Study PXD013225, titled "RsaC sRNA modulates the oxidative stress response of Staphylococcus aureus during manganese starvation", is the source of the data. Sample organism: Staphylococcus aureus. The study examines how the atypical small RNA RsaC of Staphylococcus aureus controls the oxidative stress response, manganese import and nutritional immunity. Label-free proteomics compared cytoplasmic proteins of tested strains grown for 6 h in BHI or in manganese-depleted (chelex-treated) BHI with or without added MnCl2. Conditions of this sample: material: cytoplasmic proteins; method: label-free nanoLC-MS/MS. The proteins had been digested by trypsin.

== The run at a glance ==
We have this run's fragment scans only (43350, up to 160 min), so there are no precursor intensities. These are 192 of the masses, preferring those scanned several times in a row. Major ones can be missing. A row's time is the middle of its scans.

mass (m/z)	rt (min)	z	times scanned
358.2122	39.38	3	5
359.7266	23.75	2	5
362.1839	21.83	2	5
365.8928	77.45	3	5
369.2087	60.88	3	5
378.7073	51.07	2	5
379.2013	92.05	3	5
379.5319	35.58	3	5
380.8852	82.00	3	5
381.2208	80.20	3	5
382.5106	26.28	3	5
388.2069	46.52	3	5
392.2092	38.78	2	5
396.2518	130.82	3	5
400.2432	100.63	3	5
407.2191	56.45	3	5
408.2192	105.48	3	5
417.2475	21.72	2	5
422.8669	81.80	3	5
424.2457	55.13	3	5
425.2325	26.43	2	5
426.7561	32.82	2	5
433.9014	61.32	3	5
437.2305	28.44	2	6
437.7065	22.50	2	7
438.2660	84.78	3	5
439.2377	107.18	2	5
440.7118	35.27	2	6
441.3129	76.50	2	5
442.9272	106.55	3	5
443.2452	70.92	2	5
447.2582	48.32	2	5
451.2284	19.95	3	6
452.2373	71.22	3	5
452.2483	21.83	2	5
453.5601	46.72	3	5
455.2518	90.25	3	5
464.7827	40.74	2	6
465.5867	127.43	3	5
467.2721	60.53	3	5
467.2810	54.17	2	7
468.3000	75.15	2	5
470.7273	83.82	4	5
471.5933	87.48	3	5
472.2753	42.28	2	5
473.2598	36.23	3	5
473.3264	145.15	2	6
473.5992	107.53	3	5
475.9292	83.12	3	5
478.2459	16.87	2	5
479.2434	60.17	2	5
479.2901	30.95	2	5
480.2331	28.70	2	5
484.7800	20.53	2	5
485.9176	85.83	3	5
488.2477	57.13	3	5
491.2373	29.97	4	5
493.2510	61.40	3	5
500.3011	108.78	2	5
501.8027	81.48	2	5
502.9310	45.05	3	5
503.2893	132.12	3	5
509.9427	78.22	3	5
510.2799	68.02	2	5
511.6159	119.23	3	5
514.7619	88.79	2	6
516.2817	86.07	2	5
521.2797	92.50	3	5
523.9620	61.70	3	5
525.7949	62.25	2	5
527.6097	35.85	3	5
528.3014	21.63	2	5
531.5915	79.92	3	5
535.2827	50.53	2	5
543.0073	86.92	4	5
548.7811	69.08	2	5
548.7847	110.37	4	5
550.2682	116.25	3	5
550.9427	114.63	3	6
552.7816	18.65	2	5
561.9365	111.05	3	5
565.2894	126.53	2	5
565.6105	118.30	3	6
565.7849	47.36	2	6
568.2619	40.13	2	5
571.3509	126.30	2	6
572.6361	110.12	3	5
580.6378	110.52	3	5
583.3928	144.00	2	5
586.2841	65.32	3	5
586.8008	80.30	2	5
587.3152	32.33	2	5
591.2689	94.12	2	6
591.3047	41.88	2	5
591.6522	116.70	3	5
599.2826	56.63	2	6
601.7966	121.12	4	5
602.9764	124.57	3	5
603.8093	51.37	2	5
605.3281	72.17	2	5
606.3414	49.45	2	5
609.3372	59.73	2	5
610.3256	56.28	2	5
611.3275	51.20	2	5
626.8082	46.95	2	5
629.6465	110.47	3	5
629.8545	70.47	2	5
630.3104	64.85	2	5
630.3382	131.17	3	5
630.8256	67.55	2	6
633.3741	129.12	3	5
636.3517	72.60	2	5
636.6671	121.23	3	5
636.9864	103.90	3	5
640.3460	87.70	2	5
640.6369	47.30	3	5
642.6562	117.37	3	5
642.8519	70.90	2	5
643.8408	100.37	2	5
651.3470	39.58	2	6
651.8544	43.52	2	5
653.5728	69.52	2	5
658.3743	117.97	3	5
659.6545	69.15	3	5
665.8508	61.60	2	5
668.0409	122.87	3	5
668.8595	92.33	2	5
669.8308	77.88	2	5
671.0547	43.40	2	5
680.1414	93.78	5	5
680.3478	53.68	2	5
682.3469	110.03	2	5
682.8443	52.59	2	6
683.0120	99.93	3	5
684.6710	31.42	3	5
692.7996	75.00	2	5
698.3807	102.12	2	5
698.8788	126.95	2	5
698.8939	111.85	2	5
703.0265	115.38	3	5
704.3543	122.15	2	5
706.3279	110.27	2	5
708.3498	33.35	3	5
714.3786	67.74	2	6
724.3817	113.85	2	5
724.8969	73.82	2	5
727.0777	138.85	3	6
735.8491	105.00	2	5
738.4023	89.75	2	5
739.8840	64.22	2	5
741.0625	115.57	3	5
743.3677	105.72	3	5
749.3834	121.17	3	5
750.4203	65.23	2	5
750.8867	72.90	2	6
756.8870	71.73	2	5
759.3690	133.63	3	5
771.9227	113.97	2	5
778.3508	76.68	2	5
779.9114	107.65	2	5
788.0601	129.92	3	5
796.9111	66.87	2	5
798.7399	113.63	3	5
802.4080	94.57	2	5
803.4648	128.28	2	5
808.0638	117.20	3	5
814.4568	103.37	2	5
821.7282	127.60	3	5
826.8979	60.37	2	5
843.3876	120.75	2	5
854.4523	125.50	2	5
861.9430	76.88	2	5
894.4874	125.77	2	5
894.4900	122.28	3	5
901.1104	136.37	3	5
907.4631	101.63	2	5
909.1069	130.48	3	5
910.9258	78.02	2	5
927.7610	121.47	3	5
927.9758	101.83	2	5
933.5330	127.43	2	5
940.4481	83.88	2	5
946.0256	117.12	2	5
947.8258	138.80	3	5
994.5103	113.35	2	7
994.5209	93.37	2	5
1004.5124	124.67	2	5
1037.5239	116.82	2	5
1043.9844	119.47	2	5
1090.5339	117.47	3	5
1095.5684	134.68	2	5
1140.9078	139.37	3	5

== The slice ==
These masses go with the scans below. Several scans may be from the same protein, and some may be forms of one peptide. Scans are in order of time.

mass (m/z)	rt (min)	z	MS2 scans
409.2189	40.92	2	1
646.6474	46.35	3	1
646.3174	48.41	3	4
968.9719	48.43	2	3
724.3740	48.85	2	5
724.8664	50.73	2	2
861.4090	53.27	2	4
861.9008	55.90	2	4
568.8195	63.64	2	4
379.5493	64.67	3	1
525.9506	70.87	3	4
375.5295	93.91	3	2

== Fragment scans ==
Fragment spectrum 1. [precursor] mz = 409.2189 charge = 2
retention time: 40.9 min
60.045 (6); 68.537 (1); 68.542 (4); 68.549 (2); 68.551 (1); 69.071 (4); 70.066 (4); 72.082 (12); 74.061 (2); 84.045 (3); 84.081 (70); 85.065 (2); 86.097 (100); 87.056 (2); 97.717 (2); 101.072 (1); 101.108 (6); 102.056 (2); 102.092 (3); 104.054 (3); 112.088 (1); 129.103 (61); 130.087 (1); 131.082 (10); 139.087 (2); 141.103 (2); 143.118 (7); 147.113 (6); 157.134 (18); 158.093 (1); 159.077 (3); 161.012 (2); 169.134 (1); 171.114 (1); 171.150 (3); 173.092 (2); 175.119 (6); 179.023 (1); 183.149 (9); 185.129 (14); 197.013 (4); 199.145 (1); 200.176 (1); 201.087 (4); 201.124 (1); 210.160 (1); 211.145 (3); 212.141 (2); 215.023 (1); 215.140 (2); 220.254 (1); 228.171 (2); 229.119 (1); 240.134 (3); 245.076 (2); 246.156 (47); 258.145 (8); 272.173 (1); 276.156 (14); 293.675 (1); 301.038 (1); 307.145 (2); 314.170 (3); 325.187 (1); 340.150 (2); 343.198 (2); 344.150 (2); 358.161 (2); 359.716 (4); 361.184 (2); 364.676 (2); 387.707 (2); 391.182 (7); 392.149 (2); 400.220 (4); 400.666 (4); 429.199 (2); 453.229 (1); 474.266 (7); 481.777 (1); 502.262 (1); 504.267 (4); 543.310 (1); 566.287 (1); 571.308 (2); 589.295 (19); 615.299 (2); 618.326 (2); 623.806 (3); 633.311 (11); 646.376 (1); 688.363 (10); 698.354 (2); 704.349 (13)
Sequence: IAELDEK - firm, 99%
Annotated peaks: 84.045 = immonium E-H2O, 84.081 = immonium K-NH3, 86.097 = immonium L/I, 101.108 = immonium K, 102.056 = immonium E, 129.103 = y1-H2O, 130.087 = y1-NH3, 147.113 = y1, 157.134 = a2, 185.129 = b2, 258.145 = y2-H2O, 276.156 = y2, 314.170 = b3, 340.150 = ELD-H2O internal, 358.161 = ELD internal, 391.182 = y3, 429.199 = AELD internal, 504.267 = y4, 615.299 = y5-H2O, 633.311 = y5, 704.349 = y6
Another precursor seems to contribute: KVDLDAR (2+, m/z 408.73): 175.119 = y1, 228.171 = b2, 246.156 = y2, 343.198 = b3, 361.184 = y3, 474.266 = y4, 571.308 = b5, 589.295 = y5, 688.363 = y6

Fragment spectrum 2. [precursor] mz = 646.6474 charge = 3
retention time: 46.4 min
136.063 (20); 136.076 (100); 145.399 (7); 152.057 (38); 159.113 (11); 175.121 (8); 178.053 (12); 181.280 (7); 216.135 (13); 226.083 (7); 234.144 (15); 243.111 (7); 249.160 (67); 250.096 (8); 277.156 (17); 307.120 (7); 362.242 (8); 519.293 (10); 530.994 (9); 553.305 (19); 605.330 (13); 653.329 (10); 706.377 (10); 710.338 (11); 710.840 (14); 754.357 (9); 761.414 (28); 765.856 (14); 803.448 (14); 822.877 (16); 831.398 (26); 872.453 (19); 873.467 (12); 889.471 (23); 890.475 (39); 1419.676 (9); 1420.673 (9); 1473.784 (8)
Sequence: YLNQN[+0.9840]DATQQGVNEKSK - fair, 70% / YLNQNDATQ[+0.9840]QGVNEKSK - speculative, 10%
Localization is not certain.
Annotated peaks for the leading candidate: 136.076 = immonium Y, 216.135 = y2-H2O, 234.144 = y2, 243.111 = NQ internal, 249.160 = a2, 277.156 = b2, 362.242 = y3, 605.330 = y5, 710.338 = y13(2+), 710.840 = y13(2+) M+1, 761.414 = y7, 765.856 = y14-NH3(2+), 822.877 = y15-NH3(2+), 831.398 = y15(2+), 872.453 = y8-NH3, 889.471 = y8, 1419.676 = y13, 1420.673 = y13 M+1

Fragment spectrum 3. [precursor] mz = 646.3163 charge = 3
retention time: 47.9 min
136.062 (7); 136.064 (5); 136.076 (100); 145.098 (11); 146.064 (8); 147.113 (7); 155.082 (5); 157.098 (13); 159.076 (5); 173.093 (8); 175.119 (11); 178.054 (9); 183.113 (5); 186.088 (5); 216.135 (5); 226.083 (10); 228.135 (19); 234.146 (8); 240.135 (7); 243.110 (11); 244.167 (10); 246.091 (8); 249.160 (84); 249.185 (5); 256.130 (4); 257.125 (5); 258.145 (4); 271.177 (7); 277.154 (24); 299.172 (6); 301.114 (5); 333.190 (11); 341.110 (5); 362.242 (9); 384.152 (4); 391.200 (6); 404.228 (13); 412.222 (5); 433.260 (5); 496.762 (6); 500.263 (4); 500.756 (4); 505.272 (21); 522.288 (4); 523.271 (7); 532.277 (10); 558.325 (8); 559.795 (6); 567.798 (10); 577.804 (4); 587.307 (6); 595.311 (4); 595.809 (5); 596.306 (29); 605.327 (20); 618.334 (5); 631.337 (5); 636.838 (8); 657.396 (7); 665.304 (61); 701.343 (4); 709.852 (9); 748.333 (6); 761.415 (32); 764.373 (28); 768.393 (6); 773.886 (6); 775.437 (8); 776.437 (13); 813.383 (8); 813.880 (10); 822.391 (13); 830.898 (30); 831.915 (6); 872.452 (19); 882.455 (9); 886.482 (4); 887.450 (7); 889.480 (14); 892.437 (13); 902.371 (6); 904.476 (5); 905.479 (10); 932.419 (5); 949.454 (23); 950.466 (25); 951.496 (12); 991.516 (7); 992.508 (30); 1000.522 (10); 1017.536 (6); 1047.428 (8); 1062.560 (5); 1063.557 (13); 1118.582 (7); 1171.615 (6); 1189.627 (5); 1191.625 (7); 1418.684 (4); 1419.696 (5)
Sequence: YLNQNDATQQGVNEKSK - firm, 99%
Annotated peaks: 136.076 = immonium Y, 147.113 = y1, 157.098 = GV internal, 186.088 = QG internal, 216.135 = y2-H2O, 228.135 = LN internal, 234.146 = y2, 240.135 = EK-H2O internal, 243.110 = NQ internal, 249.160 = a2, 257.125 = QQ internal, 258.145 = EK internal, 277.154 = b2, 301.114 = NDA internal, 362.242 = y3, 391.200 = b3, 500.263 = y9-H2O(2+), 500.756 = y9-NH3(2+), 559.795 = y10(2+), 587.307 = y5-H2O, 595.311 = y11(2+), 595.809 = y11(2+) M+1, 605.327 = y5, 701.343 = y13-NH3(2+), 709.852 = y13(2+), 748.333 = b6, 761.415 = y7, 773.886 = y14(2+), 822.391 = y15-NH3(2+), 830.898 = y15(2+), 872.452 = y8-NH3, 887.450 = y16(2+), 889.480 = y8, 1000.522 = y9-NH3, 1017.536 = y9, 1118.582 = y10, 1171.615 = y11-H2O, 1189.627 = y11, 1418.684 = y13, 1419.696 = y13 M+1
Another precursor seems to contribute: ATTGKVVNNTGQVC[+57.0215]TAGTR (3+, m/z 645.66): 173.093 = b2, 175.119 = y1, 333.190 = y3, 404.228 = y4, 505.272 = y5, 558.325 = b6, 657.396 = b7, 665.304 = y6, 764.373 = y7, 892.437 = y8, 949.454 = y9

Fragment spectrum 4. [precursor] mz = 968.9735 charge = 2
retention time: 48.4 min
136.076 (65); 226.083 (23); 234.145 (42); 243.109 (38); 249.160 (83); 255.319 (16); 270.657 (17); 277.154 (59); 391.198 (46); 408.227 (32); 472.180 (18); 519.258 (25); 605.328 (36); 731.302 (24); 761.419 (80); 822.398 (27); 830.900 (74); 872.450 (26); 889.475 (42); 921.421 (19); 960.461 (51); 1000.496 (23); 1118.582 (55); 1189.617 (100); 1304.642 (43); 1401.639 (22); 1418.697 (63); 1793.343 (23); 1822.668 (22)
Same neutral mass as scan 3, in a different charge state. Recurring here: that scan's y2, y5, y7, y8, y10, y11, y13 and y15(2+).
Sequence: YLNQNDATQQGVNEKSK - firm, 99%
Annotated peaks: 136.076 = immonium Y, 234.145 = y2, 243.109 = NQ internal, 249.160 = a2, 277.154 = b2, 391.198 = b3, 472.180 = NQND internal, 519.258 = b4, 605.328 = y5, 731.302 = b6-NH3, 761.419 = y7, 830.900 = y15(2+), 872.450 = y8-NH3, 889.475 = y8, 960.461 = parent-NH3(2+), 1000.496 = y9-NH3, 1118.582 = y10, 1189.617 = y11, 1304.642 = y12, 1418.697 = y13

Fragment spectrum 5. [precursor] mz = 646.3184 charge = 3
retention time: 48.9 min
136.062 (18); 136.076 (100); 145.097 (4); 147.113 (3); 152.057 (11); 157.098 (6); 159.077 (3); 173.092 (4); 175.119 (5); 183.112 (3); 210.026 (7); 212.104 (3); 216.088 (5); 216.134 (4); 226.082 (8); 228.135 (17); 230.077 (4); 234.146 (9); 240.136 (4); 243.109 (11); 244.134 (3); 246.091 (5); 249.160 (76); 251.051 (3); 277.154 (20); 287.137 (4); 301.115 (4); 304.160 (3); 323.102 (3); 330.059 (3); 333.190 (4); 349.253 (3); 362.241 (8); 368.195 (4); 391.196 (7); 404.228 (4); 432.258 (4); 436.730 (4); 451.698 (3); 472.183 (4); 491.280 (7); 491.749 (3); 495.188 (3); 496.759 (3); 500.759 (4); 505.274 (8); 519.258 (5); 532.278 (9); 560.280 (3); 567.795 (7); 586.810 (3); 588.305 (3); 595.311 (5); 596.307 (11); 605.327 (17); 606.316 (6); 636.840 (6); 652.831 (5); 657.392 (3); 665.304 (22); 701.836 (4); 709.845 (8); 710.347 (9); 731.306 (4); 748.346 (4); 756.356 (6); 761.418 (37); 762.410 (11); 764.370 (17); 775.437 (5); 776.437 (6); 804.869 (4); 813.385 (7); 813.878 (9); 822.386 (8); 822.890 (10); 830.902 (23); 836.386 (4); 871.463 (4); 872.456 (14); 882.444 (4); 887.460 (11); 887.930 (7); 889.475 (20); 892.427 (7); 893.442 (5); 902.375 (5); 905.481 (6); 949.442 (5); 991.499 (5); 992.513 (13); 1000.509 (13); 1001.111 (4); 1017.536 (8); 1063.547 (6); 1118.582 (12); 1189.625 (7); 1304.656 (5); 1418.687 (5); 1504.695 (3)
The same neutral mass as scan 4, at another charge and at about the same time. Recurring here: scan 4's y5, y7, y8, y10, y11, y12, y13 and y15(2+).
Sequence: YLNQNDATQQGVNEKSK - firm, 99%
Annotated peaks: 136.076 = immonium Y, 145.097 = AT-CO internal, 147.113 = y1, 157.098 = GV internal, 173.092 = AT internal, 216.134 = y2-H2O, 228.135 = LN internal, 230.077 = ND internal, 234.146 = y2, 243.109 = NQ internal, 249.160 = a2, 277.154 = b2, 301.115 = NDA internal, 362.241 = y3, 391.196 = b3, 436.730 = y8-NH3(2+), 472.183 = NQND internal, 491.280 = y4, 500.759 = y9-NH3(2+), 519.258 = b4, 586.810 = y11-NH3(2+), 588.305 = y5-NH3, 595.311 = y11(2+), 605.327 = y5, 652.831 = y12(2+), 709.845 = y13(2+), 710.347 = y13(2+) M+1, 731.306 = b6-NH3, 761.418 = y7, 822.386 = y15-NH3(2+), 822.890 = y15-NH3(2+) M+1, 830.902 = y15(2+), 871.463 = y8-H2O, 872.456 = y8-NH3, 889.475 = y8, 1000.509 = y9-NH3, 1017.536 = y9, 1118.582 = y10, 1189.625 = y11, 1304.656 = y12, 1418.687 = y13

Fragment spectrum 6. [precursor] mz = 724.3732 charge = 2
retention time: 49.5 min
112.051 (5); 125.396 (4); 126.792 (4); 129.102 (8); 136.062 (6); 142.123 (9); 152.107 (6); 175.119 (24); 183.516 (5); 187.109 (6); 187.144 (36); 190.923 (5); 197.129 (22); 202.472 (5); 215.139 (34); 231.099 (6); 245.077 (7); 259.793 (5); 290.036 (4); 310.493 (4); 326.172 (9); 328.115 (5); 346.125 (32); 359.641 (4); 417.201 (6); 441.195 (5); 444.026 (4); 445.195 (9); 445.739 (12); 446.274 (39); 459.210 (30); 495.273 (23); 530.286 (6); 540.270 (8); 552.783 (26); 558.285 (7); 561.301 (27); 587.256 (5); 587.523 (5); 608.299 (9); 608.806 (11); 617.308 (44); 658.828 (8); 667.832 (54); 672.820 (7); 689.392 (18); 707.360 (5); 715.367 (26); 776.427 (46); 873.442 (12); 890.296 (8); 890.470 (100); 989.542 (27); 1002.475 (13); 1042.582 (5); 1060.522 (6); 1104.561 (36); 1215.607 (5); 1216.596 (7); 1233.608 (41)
Sequence: LTEDVNSKDTAVR - tentative, 50% / ITEDVNSKDTAVR - tentative, 50%
These differ only by I and L, which have the same mass.
Annotated peaks for the leading candidate: 175.119 = y1, 187.144 = a2, 197.129 = b2-H2O, 215.139 = b2, 231.099 = TE internal, 245.077 = ED internal, 326.172 = b3-H2O, 328.115 = TED-H2O internal, 346.125 = TED internal, 441.195 = b4-H2O, 445.195 = TEDV internal, 445.739 = y8(2+), 446.274 = y4, 459.210 = b4, 495.273 = y9(2+), 540.270 = b5-H2O, 552.783 = y10(2+), 561.301 = y5, 608.299 = y11-H2O(2+), 608.806 = y11-H2O(2+) M+1, 617.308 = y11(2+), 658.828 = y12-H2O(2+), 667.832 = y12(2+), 689.392 = y6, 715.367 = parent-H2O(2+), 776.427 = y7, 873.442 = y8-NH3, 890.470 = y8, 989.542 = y9, 1002.475 = b9, 1104.561 = y10, 1215.607 = y11-H2O, 1233.608 = y11

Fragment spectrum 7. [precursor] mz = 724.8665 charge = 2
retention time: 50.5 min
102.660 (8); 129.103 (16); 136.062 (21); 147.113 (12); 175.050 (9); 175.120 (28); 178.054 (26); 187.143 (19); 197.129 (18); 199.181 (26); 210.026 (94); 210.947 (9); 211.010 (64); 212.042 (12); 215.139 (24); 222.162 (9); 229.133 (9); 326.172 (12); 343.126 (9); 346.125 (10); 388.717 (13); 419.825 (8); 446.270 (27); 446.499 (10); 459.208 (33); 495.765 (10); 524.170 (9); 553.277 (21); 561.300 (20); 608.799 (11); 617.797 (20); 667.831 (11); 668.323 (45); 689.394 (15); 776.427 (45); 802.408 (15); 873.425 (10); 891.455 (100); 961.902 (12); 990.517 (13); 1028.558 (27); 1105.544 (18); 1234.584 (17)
Sequence: LTEDVN[+0.9840]SKDTAVR - tentative, 50% / ITEDVN[+0.9840]SKDTAVR - tentative, 50%
These differ only by I and L, which have the same mass.
Annotated peaks for the leading candidate: 175.120 = y1, 187.143 = a2, 197.129 = b2-H2O, 215.139 = b2, 326.172 = b3-H2O, 346.125 = TED internal, 388.717 = y7(2+), 446.270 = y4, 459.208 = b4, 495.765 = y9(2+), 553.277 = y10(2+), 561.300 = y5, 608.799 = y11-H2O(2+), 617.797 = y11(2+), 668.323 = y12(2+), 689.394 = y6, 776.427 = y7, 891.455 = y8, 990.517 = y9, 1105.544 = y10, 1234.584 = y11

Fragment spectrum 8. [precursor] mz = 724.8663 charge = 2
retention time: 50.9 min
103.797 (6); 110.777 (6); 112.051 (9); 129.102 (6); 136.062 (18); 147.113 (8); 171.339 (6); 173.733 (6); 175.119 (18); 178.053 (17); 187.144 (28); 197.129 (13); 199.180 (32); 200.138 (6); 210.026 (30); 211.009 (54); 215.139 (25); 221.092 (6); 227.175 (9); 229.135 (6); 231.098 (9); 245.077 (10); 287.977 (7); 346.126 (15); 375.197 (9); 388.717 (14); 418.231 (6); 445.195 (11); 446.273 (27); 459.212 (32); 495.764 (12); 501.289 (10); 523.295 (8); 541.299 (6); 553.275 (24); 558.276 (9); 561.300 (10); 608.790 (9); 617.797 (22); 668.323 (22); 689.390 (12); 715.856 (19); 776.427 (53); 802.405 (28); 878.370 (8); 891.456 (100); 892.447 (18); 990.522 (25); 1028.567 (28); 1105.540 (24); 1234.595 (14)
Sequence: LTEDVN[+0.9840]SKDTAVR - tentative, 50% / ITEDVN[+0.9840]SKDTAVR - tentative, 50%
These differ only by I and L, which have the same mass.
Annotated peaks for the leading candidate: 175.119 = y1, 187.144 = a2, 197.129 = b2-H2O, 215.139 = b2, 231.098 = TE internal, 245.077 = ED internal, 346.126 = TED internal, 388.717 = y7(2+), 445.195 = TEDV internal, 446.273 = y4, 459.212 = b4, 495.764 = y9(2+), 553.275 = y10(2+), 558.276 = b5, 561.300 = y5, 608.790 = y11-H2O(2+), 617.797 = y11(2+), 668.323 = y12(2+), 689.390 = y6, 715.856 = parent-H2O(2+), 776.427 = y7, 891.456 = y8, 990.522 = y9, 1105.540 = y10, 1234.595 = y11

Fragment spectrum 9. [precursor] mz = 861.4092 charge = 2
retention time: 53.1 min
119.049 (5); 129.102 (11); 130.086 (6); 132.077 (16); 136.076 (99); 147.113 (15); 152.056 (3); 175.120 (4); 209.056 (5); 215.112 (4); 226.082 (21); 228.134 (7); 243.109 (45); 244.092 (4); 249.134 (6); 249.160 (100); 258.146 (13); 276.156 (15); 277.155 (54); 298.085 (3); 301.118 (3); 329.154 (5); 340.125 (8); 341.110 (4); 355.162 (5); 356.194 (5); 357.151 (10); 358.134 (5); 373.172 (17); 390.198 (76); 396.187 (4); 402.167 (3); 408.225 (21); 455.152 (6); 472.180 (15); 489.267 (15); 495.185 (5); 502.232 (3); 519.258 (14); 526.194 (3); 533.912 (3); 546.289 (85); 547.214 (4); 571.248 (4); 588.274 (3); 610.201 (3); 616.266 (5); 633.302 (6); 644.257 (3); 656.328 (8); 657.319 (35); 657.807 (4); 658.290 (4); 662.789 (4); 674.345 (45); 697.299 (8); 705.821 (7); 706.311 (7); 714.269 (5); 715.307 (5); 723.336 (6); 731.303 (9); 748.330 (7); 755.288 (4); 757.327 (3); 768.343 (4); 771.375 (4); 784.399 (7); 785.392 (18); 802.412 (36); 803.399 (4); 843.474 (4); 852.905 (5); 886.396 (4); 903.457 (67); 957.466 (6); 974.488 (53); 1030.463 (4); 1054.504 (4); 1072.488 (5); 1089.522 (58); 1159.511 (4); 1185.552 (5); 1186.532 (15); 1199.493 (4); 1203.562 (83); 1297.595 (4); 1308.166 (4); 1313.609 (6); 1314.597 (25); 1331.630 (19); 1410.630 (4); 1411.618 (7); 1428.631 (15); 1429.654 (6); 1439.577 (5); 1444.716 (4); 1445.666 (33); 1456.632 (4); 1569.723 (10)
Relative to scan 3, the neutral mass is about 215.12 Da lighter. Recurring here: that scan's b2, b6 and y1. Shifted by that mass: that scan's y5 to 390.198 (y3 here), y7 to 546.289 (y5 here), y8 to 674.345 (y6 here), y9 to 802.412 (y7 here), y10 to 903.457 (y8 here).
Sequence: YLNQNDATQQGVNEK - firm, 99%
Annotated peaks: 129.102 = y1-H2O, 130.086 = y1-NH3, 136.076 = immonium Y, 147.113 = y1, 215.112 = NQ-CO internal, 226.082 = NE-H2O internal, 228.134 = LN internal, 243.109 = NQ internal, 244.092 = NE internal, 249.160 = a2, 258.146 = y2-H2O, 276.156 = y2, 277.155 = b2, 301.118 = NDA internal, 356.194 = LNQ internal, 357.151 = NQN internal, 358.134 = QND internal, 373.172 = y3-NH3, 390.198 = y3, 472.180 = NQND internal, 489.267 = y4, 502.232 = b4-NH3, 519.258 = b4, 546.289 = y5, 616.266 = b5-NH3, 633.302 = b5, 657.319 = y6-NH3, 657.807 = y12-NH3(2+), 674.345 = y6, 723.336 = y13(2+), 731.303 = b6-NH3, 748.330 = b6, 771.375 = y14-NH3(2+), 784.399 = y7-H2O, 802.412 = y7, 852.905 = parent-NH3(2+), 903.457 = y8, 957.466 = y9-NH3, 974.488 = y9, 1030.463 = b9-H2O, 1072.488 = y10-NH3, 1089.522 = y10, 1159.511 = b10-NH3, 1185.552 = y11-H2O, 1186.532 = y11-NH3, 1203.562 = y11, 1313.609 = y12-H2O, 1314.597 = b12-H2O, 1331.630 = y12, 1445.666 = y13

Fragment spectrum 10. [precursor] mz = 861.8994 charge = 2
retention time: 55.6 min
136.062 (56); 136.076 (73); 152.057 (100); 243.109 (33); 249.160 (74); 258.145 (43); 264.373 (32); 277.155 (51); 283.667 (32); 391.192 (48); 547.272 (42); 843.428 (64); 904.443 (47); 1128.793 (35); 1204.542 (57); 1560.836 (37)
Relative to scan 9, this peptide measures about 0.98 Da heavier. Recurring here: that scan's b2. Moved by the same mass: that scan's y5 to 547.272, y8 to 904.443, y11 to 1204.542.
Sequence: YLNQNDATQQGVN[+0.9840]EK - good, 85%
Annotated peaks: 136.076 = immonium Y, 243.109 = NQ internal, 249.160 = a2, 258.145 = y2-H2O, 277.155 = b2, 547.272 = y5, 904.443 = y8, 1204.542 = y11

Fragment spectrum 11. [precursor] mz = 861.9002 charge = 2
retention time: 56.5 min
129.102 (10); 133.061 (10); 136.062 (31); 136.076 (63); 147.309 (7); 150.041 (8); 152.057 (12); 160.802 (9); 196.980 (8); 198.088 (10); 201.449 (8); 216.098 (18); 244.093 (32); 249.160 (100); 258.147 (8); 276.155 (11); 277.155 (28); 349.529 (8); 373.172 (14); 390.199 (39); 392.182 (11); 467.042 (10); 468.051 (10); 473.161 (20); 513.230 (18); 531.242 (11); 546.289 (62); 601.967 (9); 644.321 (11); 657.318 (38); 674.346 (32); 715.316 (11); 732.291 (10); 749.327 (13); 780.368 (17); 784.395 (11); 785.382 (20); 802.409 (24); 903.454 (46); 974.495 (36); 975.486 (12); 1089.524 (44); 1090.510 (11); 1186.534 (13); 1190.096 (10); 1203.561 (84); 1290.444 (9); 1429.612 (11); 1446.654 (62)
Compared with scan 9, this peptide measures about 0.98 Da heavier. Shared peaks include scan 9's y3, y5, y6, y7, y8, y9, y10 and y11. Shifted by that mass: scan 9's y13 to 1446.654.
Sequence: YLN[+0.9840]QNDATQQGVNEK - firm, 98%
Annotated peaks: 129.102 = y1-H2O, 136.076 = immonium Y, 216.098 = N[+0.9840]Q-CO internal, 244.093 = N[+0.9840]Q internal, 249.160 = a2, 258.147 = y2-H2O, 276.155 = y2, 277.155 = b2, 373.172 = y3-NH3, 390.199 = y3, 392.182 = b3, 473.161 = N[+0.9840]QND internal, 546.289 = y5, 657.318 = y6-NH3, 674.346 = y6, 715.316 = y13-NH3(2+), 732.291 = b6-NH3, 780.368 = y14(2+), 784.395 = y7-H2O, 785.382 = y7-NH3, 802.409 = y7, 903.454 = y8, 974.495 = y9, 1089.524 = y10, 1186.534 = y11-NH3, 1203.561 = y11, 1446.654 = y13

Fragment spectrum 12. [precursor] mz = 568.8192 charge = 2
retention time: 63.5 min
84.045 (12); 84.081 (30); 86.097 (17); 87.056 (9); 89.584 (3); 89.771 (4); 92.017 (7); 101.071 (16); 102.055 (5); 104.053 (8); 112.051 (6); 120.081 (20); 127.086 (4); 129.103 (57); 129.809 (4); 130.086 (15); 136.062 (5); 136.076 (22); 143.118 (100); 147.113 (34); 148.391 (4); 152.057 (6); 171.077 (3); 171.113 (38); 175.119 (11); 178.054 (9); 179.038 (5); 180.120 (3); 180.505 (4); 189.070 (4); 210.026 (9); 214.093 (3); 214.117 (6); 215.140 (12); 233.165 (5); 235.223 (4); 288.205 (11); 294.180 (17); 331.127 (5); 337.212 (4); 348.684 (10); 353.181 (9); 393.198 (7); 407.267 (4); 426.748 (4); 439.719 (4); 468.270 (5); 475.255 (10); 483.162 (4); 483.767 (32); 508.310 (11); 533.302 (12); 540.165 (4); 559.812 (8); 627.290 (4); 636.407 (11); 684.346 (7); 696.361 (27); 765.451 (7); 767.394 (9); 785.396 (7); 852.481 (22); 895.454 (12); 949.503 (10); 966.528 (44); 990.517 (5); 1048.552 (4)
Sequence: AVNSEKTLFK - firm, 99%
Annotated peaks: 84.045 = immonium E-H2O, 84.081 = immonium K-NH3, 86.097 = immonium L/I, 87.056 = immonium N, 102.055 = immonium E, 120.081 = immonium F, 129.103 = y1-H2O, 130.086 = y1-NH3, 143.118 = a2, 147.113 = y1, 171.113 = b2, 214.117 = VN internal, 215.140 = TL internal, 294.180 = y2, 331.127 = NSE internal, 407.267 = y3, 426.748 = y7(2+), 475.255 = y8-NH3(2+), 483.767 = y8(2+), 508.310 = y4, 533.302 = y9(2+), 559.812 = parent-H2O(2+), 636.407 = y5, 765.451 = y6, 852.481 = y7, 949.503 = y8-NH3, 966.528 = y8, 990.517 = b9, 1048.552 = y9-NH3

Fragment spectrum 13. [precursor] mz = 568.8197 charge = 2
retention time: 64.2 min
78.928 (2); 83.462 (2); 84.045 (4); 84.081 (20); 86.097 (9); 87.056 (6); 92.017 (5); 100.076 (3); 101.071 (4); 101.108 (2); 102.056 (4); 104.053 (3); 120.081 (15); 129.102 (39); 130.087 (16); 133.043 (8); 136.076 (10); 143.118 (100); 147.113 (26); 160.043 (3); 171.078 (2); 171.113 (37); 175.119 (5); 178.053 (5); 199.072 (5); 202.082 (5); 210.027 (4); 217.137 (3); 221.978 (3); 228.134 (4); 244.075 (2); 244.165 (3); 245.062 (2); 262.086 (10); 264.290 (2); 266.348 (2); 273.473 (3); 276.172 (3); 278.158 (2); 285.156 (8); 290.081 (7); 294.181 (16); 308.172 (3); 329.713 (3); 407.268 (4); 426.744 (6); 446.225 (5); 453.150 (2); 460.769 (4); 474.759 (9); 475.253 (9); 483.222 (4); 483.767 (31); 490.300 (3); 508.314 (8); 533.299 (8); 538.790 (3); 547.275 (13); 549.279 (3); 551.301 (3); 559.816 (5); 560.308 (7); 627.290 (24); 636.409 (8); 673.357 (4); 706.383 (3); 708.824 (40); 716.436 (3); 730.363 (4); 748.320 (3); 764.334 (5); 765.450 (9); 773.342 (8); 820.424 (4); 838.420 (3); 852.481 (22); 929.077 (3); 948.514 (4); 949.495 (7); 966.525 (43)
Same precursor as scan 12. Shared peaks include that scan's y4, y5, y6, y7, y7(2+), y8, y8(2+) and y9(2+).
Sequence: AVNSEKTLFK - firm, 99%
Annotated peaks: 84.045 = immonium E-H2O, 84.081 = immonium K-NH3, 86.097 = immonium L/I, 87.056 = immonium N, 101.108 = immonium K, 102.056 = immonium E, 120.081 = immonium F, 129.102 = y1-H2O, 130.087 = y1-NH3, 143.118 = a2, 147.113 = y1, 171.113 = b2, 202.082 = NS internal, 276.172 = y2-H2O, 285.156 = b3, 294.181 = y2, 407.268 = y3, 426.744 = y7(2+), 446.225 = SEKT internal, 474.759 = y8-H2O(2+), 475.253 = y8-NH3(2+), 483.222 = b5-H2O, 483.767 = y8(2+), 490.300 = y4-H2O, 508.314 = y4, 533.299 = y9(2+), 559.816 = parent-H2O(2+), 560.308 = parent-NH3(2+), 636.409 = y5, 765.450 = y6, 852.481 = y7, 948.514 = y8-H2O, 949.495 = y8-NH3, 966.525 = y8

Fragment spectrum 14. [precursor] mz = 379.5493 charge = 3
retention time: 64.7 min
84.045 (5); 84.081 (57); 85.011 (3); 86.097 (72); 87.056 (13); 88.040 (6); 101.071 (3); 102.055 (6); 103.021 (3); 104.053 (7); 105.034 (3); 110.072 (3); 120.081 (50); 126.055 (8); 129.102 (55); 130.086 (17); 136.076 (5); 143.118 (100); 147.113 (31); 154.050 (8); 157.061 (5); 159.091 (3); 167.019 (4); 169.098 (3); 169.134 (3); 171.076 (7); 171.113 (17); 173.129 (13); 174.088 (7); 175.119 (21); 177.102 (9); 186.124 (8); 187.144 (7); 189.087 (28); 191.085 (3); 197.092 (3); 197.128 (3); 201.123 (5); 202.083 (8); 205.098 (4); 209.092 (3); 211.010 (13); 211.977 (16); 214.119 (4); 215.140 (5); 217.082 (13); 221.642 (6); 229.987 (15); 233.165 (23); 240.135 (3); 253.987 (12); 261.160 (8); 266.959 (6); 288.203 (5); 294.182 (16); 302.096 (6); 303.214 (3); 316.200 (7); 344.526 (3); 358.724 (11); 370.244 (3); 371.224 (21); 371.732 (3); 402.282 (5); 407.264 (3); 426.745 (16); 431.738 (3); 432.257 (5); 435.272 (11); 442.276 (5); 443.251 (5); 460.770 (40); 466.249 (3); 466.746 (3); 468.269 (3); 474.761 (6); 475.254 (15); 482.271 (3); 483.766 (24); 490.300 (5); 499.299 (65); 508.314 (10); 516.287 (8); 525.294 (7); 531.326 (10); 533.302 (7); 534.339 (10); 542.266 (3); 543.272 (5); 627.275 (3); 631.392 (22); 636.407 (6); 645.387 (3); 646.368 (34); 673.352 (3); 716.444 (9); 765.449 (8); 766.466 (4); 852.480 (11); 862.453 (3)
Same neutral mass as scan 13, at another charge and at about the same time. Shared peaks include scan 13's y3, y4, y5, y6, y7, y7(2+), y8(2+) and y9(2+).
Sequence: AVNSEKTLFK - firm, 99%
Annotated peaks: 84.045 = immonium E-H2O, 84.081 = immonium K-NH3, 86.097 = immonium L/I, 87.056 = immonium N, 102.055 = immonium E, 120.081 = immonium F, 129.102 = y1-H2O, 130.086 = y1-NH3, 143.118 = a2, 147.113 = y1, 171.113 = b2, 294.182 = y2, 407.264 = y3, 426.745 = y7(2+), 474.761 = y8-H2O(2+), 475.254 = y8-NH3(2+), 483.766 = y8(2+), 490.300 = y4-H2O, 508.314 = y4, 533.302 = y9(2+), 636.407 = y5, 765.449 = y6, 852.480 = y7

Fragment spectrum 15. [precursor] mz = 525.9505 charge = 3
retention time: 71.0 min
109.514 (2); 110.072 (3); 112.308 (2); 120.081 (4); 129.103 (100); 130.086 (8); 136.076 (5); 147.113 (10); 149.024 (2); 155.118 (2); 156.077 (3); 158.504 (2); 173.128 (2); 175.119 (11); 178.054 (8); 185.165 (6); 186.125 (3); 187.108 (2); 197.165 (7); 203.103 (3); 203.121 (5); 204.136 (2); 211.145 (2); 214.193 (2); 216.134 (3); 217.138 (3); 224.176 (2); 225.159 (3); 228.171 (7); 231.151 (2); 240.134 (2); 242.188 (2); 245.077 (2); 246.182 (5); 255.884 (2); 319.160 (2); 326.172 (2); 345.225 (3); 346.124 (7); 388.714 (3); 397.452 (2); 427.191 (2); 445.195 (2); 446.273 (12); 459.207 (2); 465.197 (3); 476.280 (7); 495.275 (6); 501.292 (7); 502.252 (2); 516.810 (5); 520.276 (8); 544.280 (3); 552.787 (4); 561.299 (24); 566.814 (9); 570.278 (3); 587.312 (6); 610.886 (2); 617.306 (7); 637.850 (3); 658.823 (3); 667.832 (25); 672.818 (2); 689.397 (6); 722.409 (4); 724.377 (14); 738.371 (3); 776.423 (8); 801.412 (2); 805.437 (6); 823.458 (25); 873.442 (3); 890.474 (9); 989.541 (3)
Sequence: KLTEDVNSKDTAVR - tentative, 50% / KITEDVNSKDTAVR - tentative, 50%
These differ only by I and L, which have the same mass.
Annotated peaks for the leading candidate: 175.119 = y1, 214.193 = a2, 224.176 = b2-H2O, 225.159 = b2-NH3, 242.188 = b2, 345.225 = y3, 346.124 = TED internal, 388.714 = y7(2+), 445.195 = TEDV internal, 446.273 = y4, 459.207 = LTED internal, 495.275 = y9(2+), 520.276 = parent-NH3(3+), 544.280 = y5-NH3, 552.787 = y10(2+), 561.299 = y5, 570.278 = b5-NH3, 587.312 = b5, 617.306 = y11(2+), 658.823 = y12-H2O(2+), 667.832 = y12(2+), 689.397 = y6, 724.377 = y13(2+), 776.423 = y7, 873.442 = y8-NH3, 890.474 = y8, 989.541 = y9

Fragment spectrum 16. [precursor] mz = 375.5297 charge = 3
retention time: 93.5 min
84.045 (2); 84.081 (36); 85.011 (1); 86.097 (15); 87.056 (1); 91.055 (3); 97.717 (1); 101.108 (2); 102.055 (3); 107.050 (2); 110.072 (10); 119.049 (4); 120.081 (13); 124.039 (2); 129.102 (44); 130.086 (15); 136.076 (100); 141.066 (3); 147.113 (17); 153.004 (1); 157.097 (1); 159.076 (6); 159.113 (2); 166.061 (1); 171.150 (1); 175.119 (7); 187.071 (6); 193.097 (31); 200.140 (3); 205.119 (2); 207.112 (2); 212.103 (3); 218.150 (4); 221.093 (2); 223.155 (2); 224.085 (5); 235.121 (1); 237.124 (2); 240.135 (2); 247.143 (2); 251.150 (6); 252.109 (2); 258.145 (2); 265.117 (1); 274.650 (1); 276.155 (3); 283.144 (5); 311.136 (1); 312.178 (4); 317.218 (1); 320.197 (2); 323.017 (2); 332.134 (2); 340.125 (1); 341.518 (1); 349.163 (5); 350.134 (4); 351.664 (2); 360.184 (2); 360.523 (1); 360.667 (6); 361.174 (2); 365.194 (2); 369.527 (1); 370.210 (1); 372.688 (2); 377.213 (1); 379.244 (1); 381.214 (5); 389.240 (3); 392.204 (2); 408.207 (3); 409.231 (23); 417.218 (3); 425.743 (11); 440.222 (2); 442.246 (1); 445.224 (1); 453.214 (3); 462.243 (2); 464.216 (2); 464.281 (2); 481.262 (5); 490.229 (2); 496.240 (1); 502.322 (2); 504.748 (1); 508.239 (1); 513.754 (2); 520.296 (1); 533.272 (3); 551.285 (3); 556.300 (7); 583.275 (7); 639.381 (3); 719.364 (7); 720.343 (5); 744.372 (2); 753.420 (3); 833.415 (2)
Sequence: YKLHSDYAK - firm, 99%
Annotated peaks: 84.081 = immonium K-NH3, 86.097 = immonium L/I, 101.108 = immonium K, 110.072 = immonium H, 129.102 = y1-H2O, 130.086 = y1-NH3, 136.076 = immonium Y, 147.113 = y1, 200.140 = y2-H2O, 218.150 = y2, 340.125 = HSD internal, 350.134 = DYA internal, 351.664 = y6-H2O(2+), 360.667 = y6(2+), 369.527 = parent-H2O(3+), 372.688 = b6(2+), 379.244 = KLH internal, 381.214 = y3, 408.207 = y7-H2O(2+), 417.218 = y7(2+), 481.262 = y8(2+), 496.240 = y4, 583.275 = y5, 720.343 = y6, 744.372 = b6, 833.415 = y7

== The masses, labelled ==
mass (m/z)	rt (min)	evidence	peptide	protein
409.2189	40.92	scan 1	IAELDEK	Lipoprotein (X5DRS2)
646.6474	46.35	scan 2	YLNQN[+0.9840]DATQQGVNEKSK (uncertain)	Lipoprotein (X5DRS2), if the peptide is right
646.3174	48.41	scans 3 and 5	YLNQNDATQQGVNEKSK	Lipoprotein (X5DRS2)
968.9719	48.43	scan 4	YLNQNDATQQGVNEKSK	Lipoprotein (X5DRS2)
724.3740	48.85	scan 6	LTEDVNSKDTAVR (I or L uncertain)	Lipoprotein (X5DRS2)
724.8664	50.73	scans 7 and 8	LTEDVN[+0.9840]SKDTAVR (I or L uncertain)	Lipoprotein (X5DRS2)
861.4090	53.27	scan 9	YLNQNDATQQGVNEK	Lipoprotein (X5DRS2)
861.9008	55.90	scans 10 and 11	YLN[+0.9840]QNDATQQGVNEK	Lipoprotein (X5DRS2)
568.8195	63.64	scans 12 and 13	AVNSEKTLFK	Lipoprotein (X5DRS2)
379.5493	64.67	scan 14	AVNSEKTLFK	Lipoprotein (X5DRS2)
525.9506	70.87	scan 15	KLTEDVNSKDTAVR (I or L uncertain)	Lipoprotein (X5DRS2)
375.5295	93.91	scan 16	YKLHSDYAK	Lipoprotein (X5DRS2)

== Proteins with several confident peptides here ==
- Scans 1, 3, 4, 5, 6, 7, 8, 9, 10, 11, 12, 13, 14, 15 and 16: 7 peptides of Lipoprotein (ACR79_04065, X5DRS2). These scans cover residues 51-57, 60-73, 135-143 and 148-174 of its 208 residues. Scan 2 may belong here too.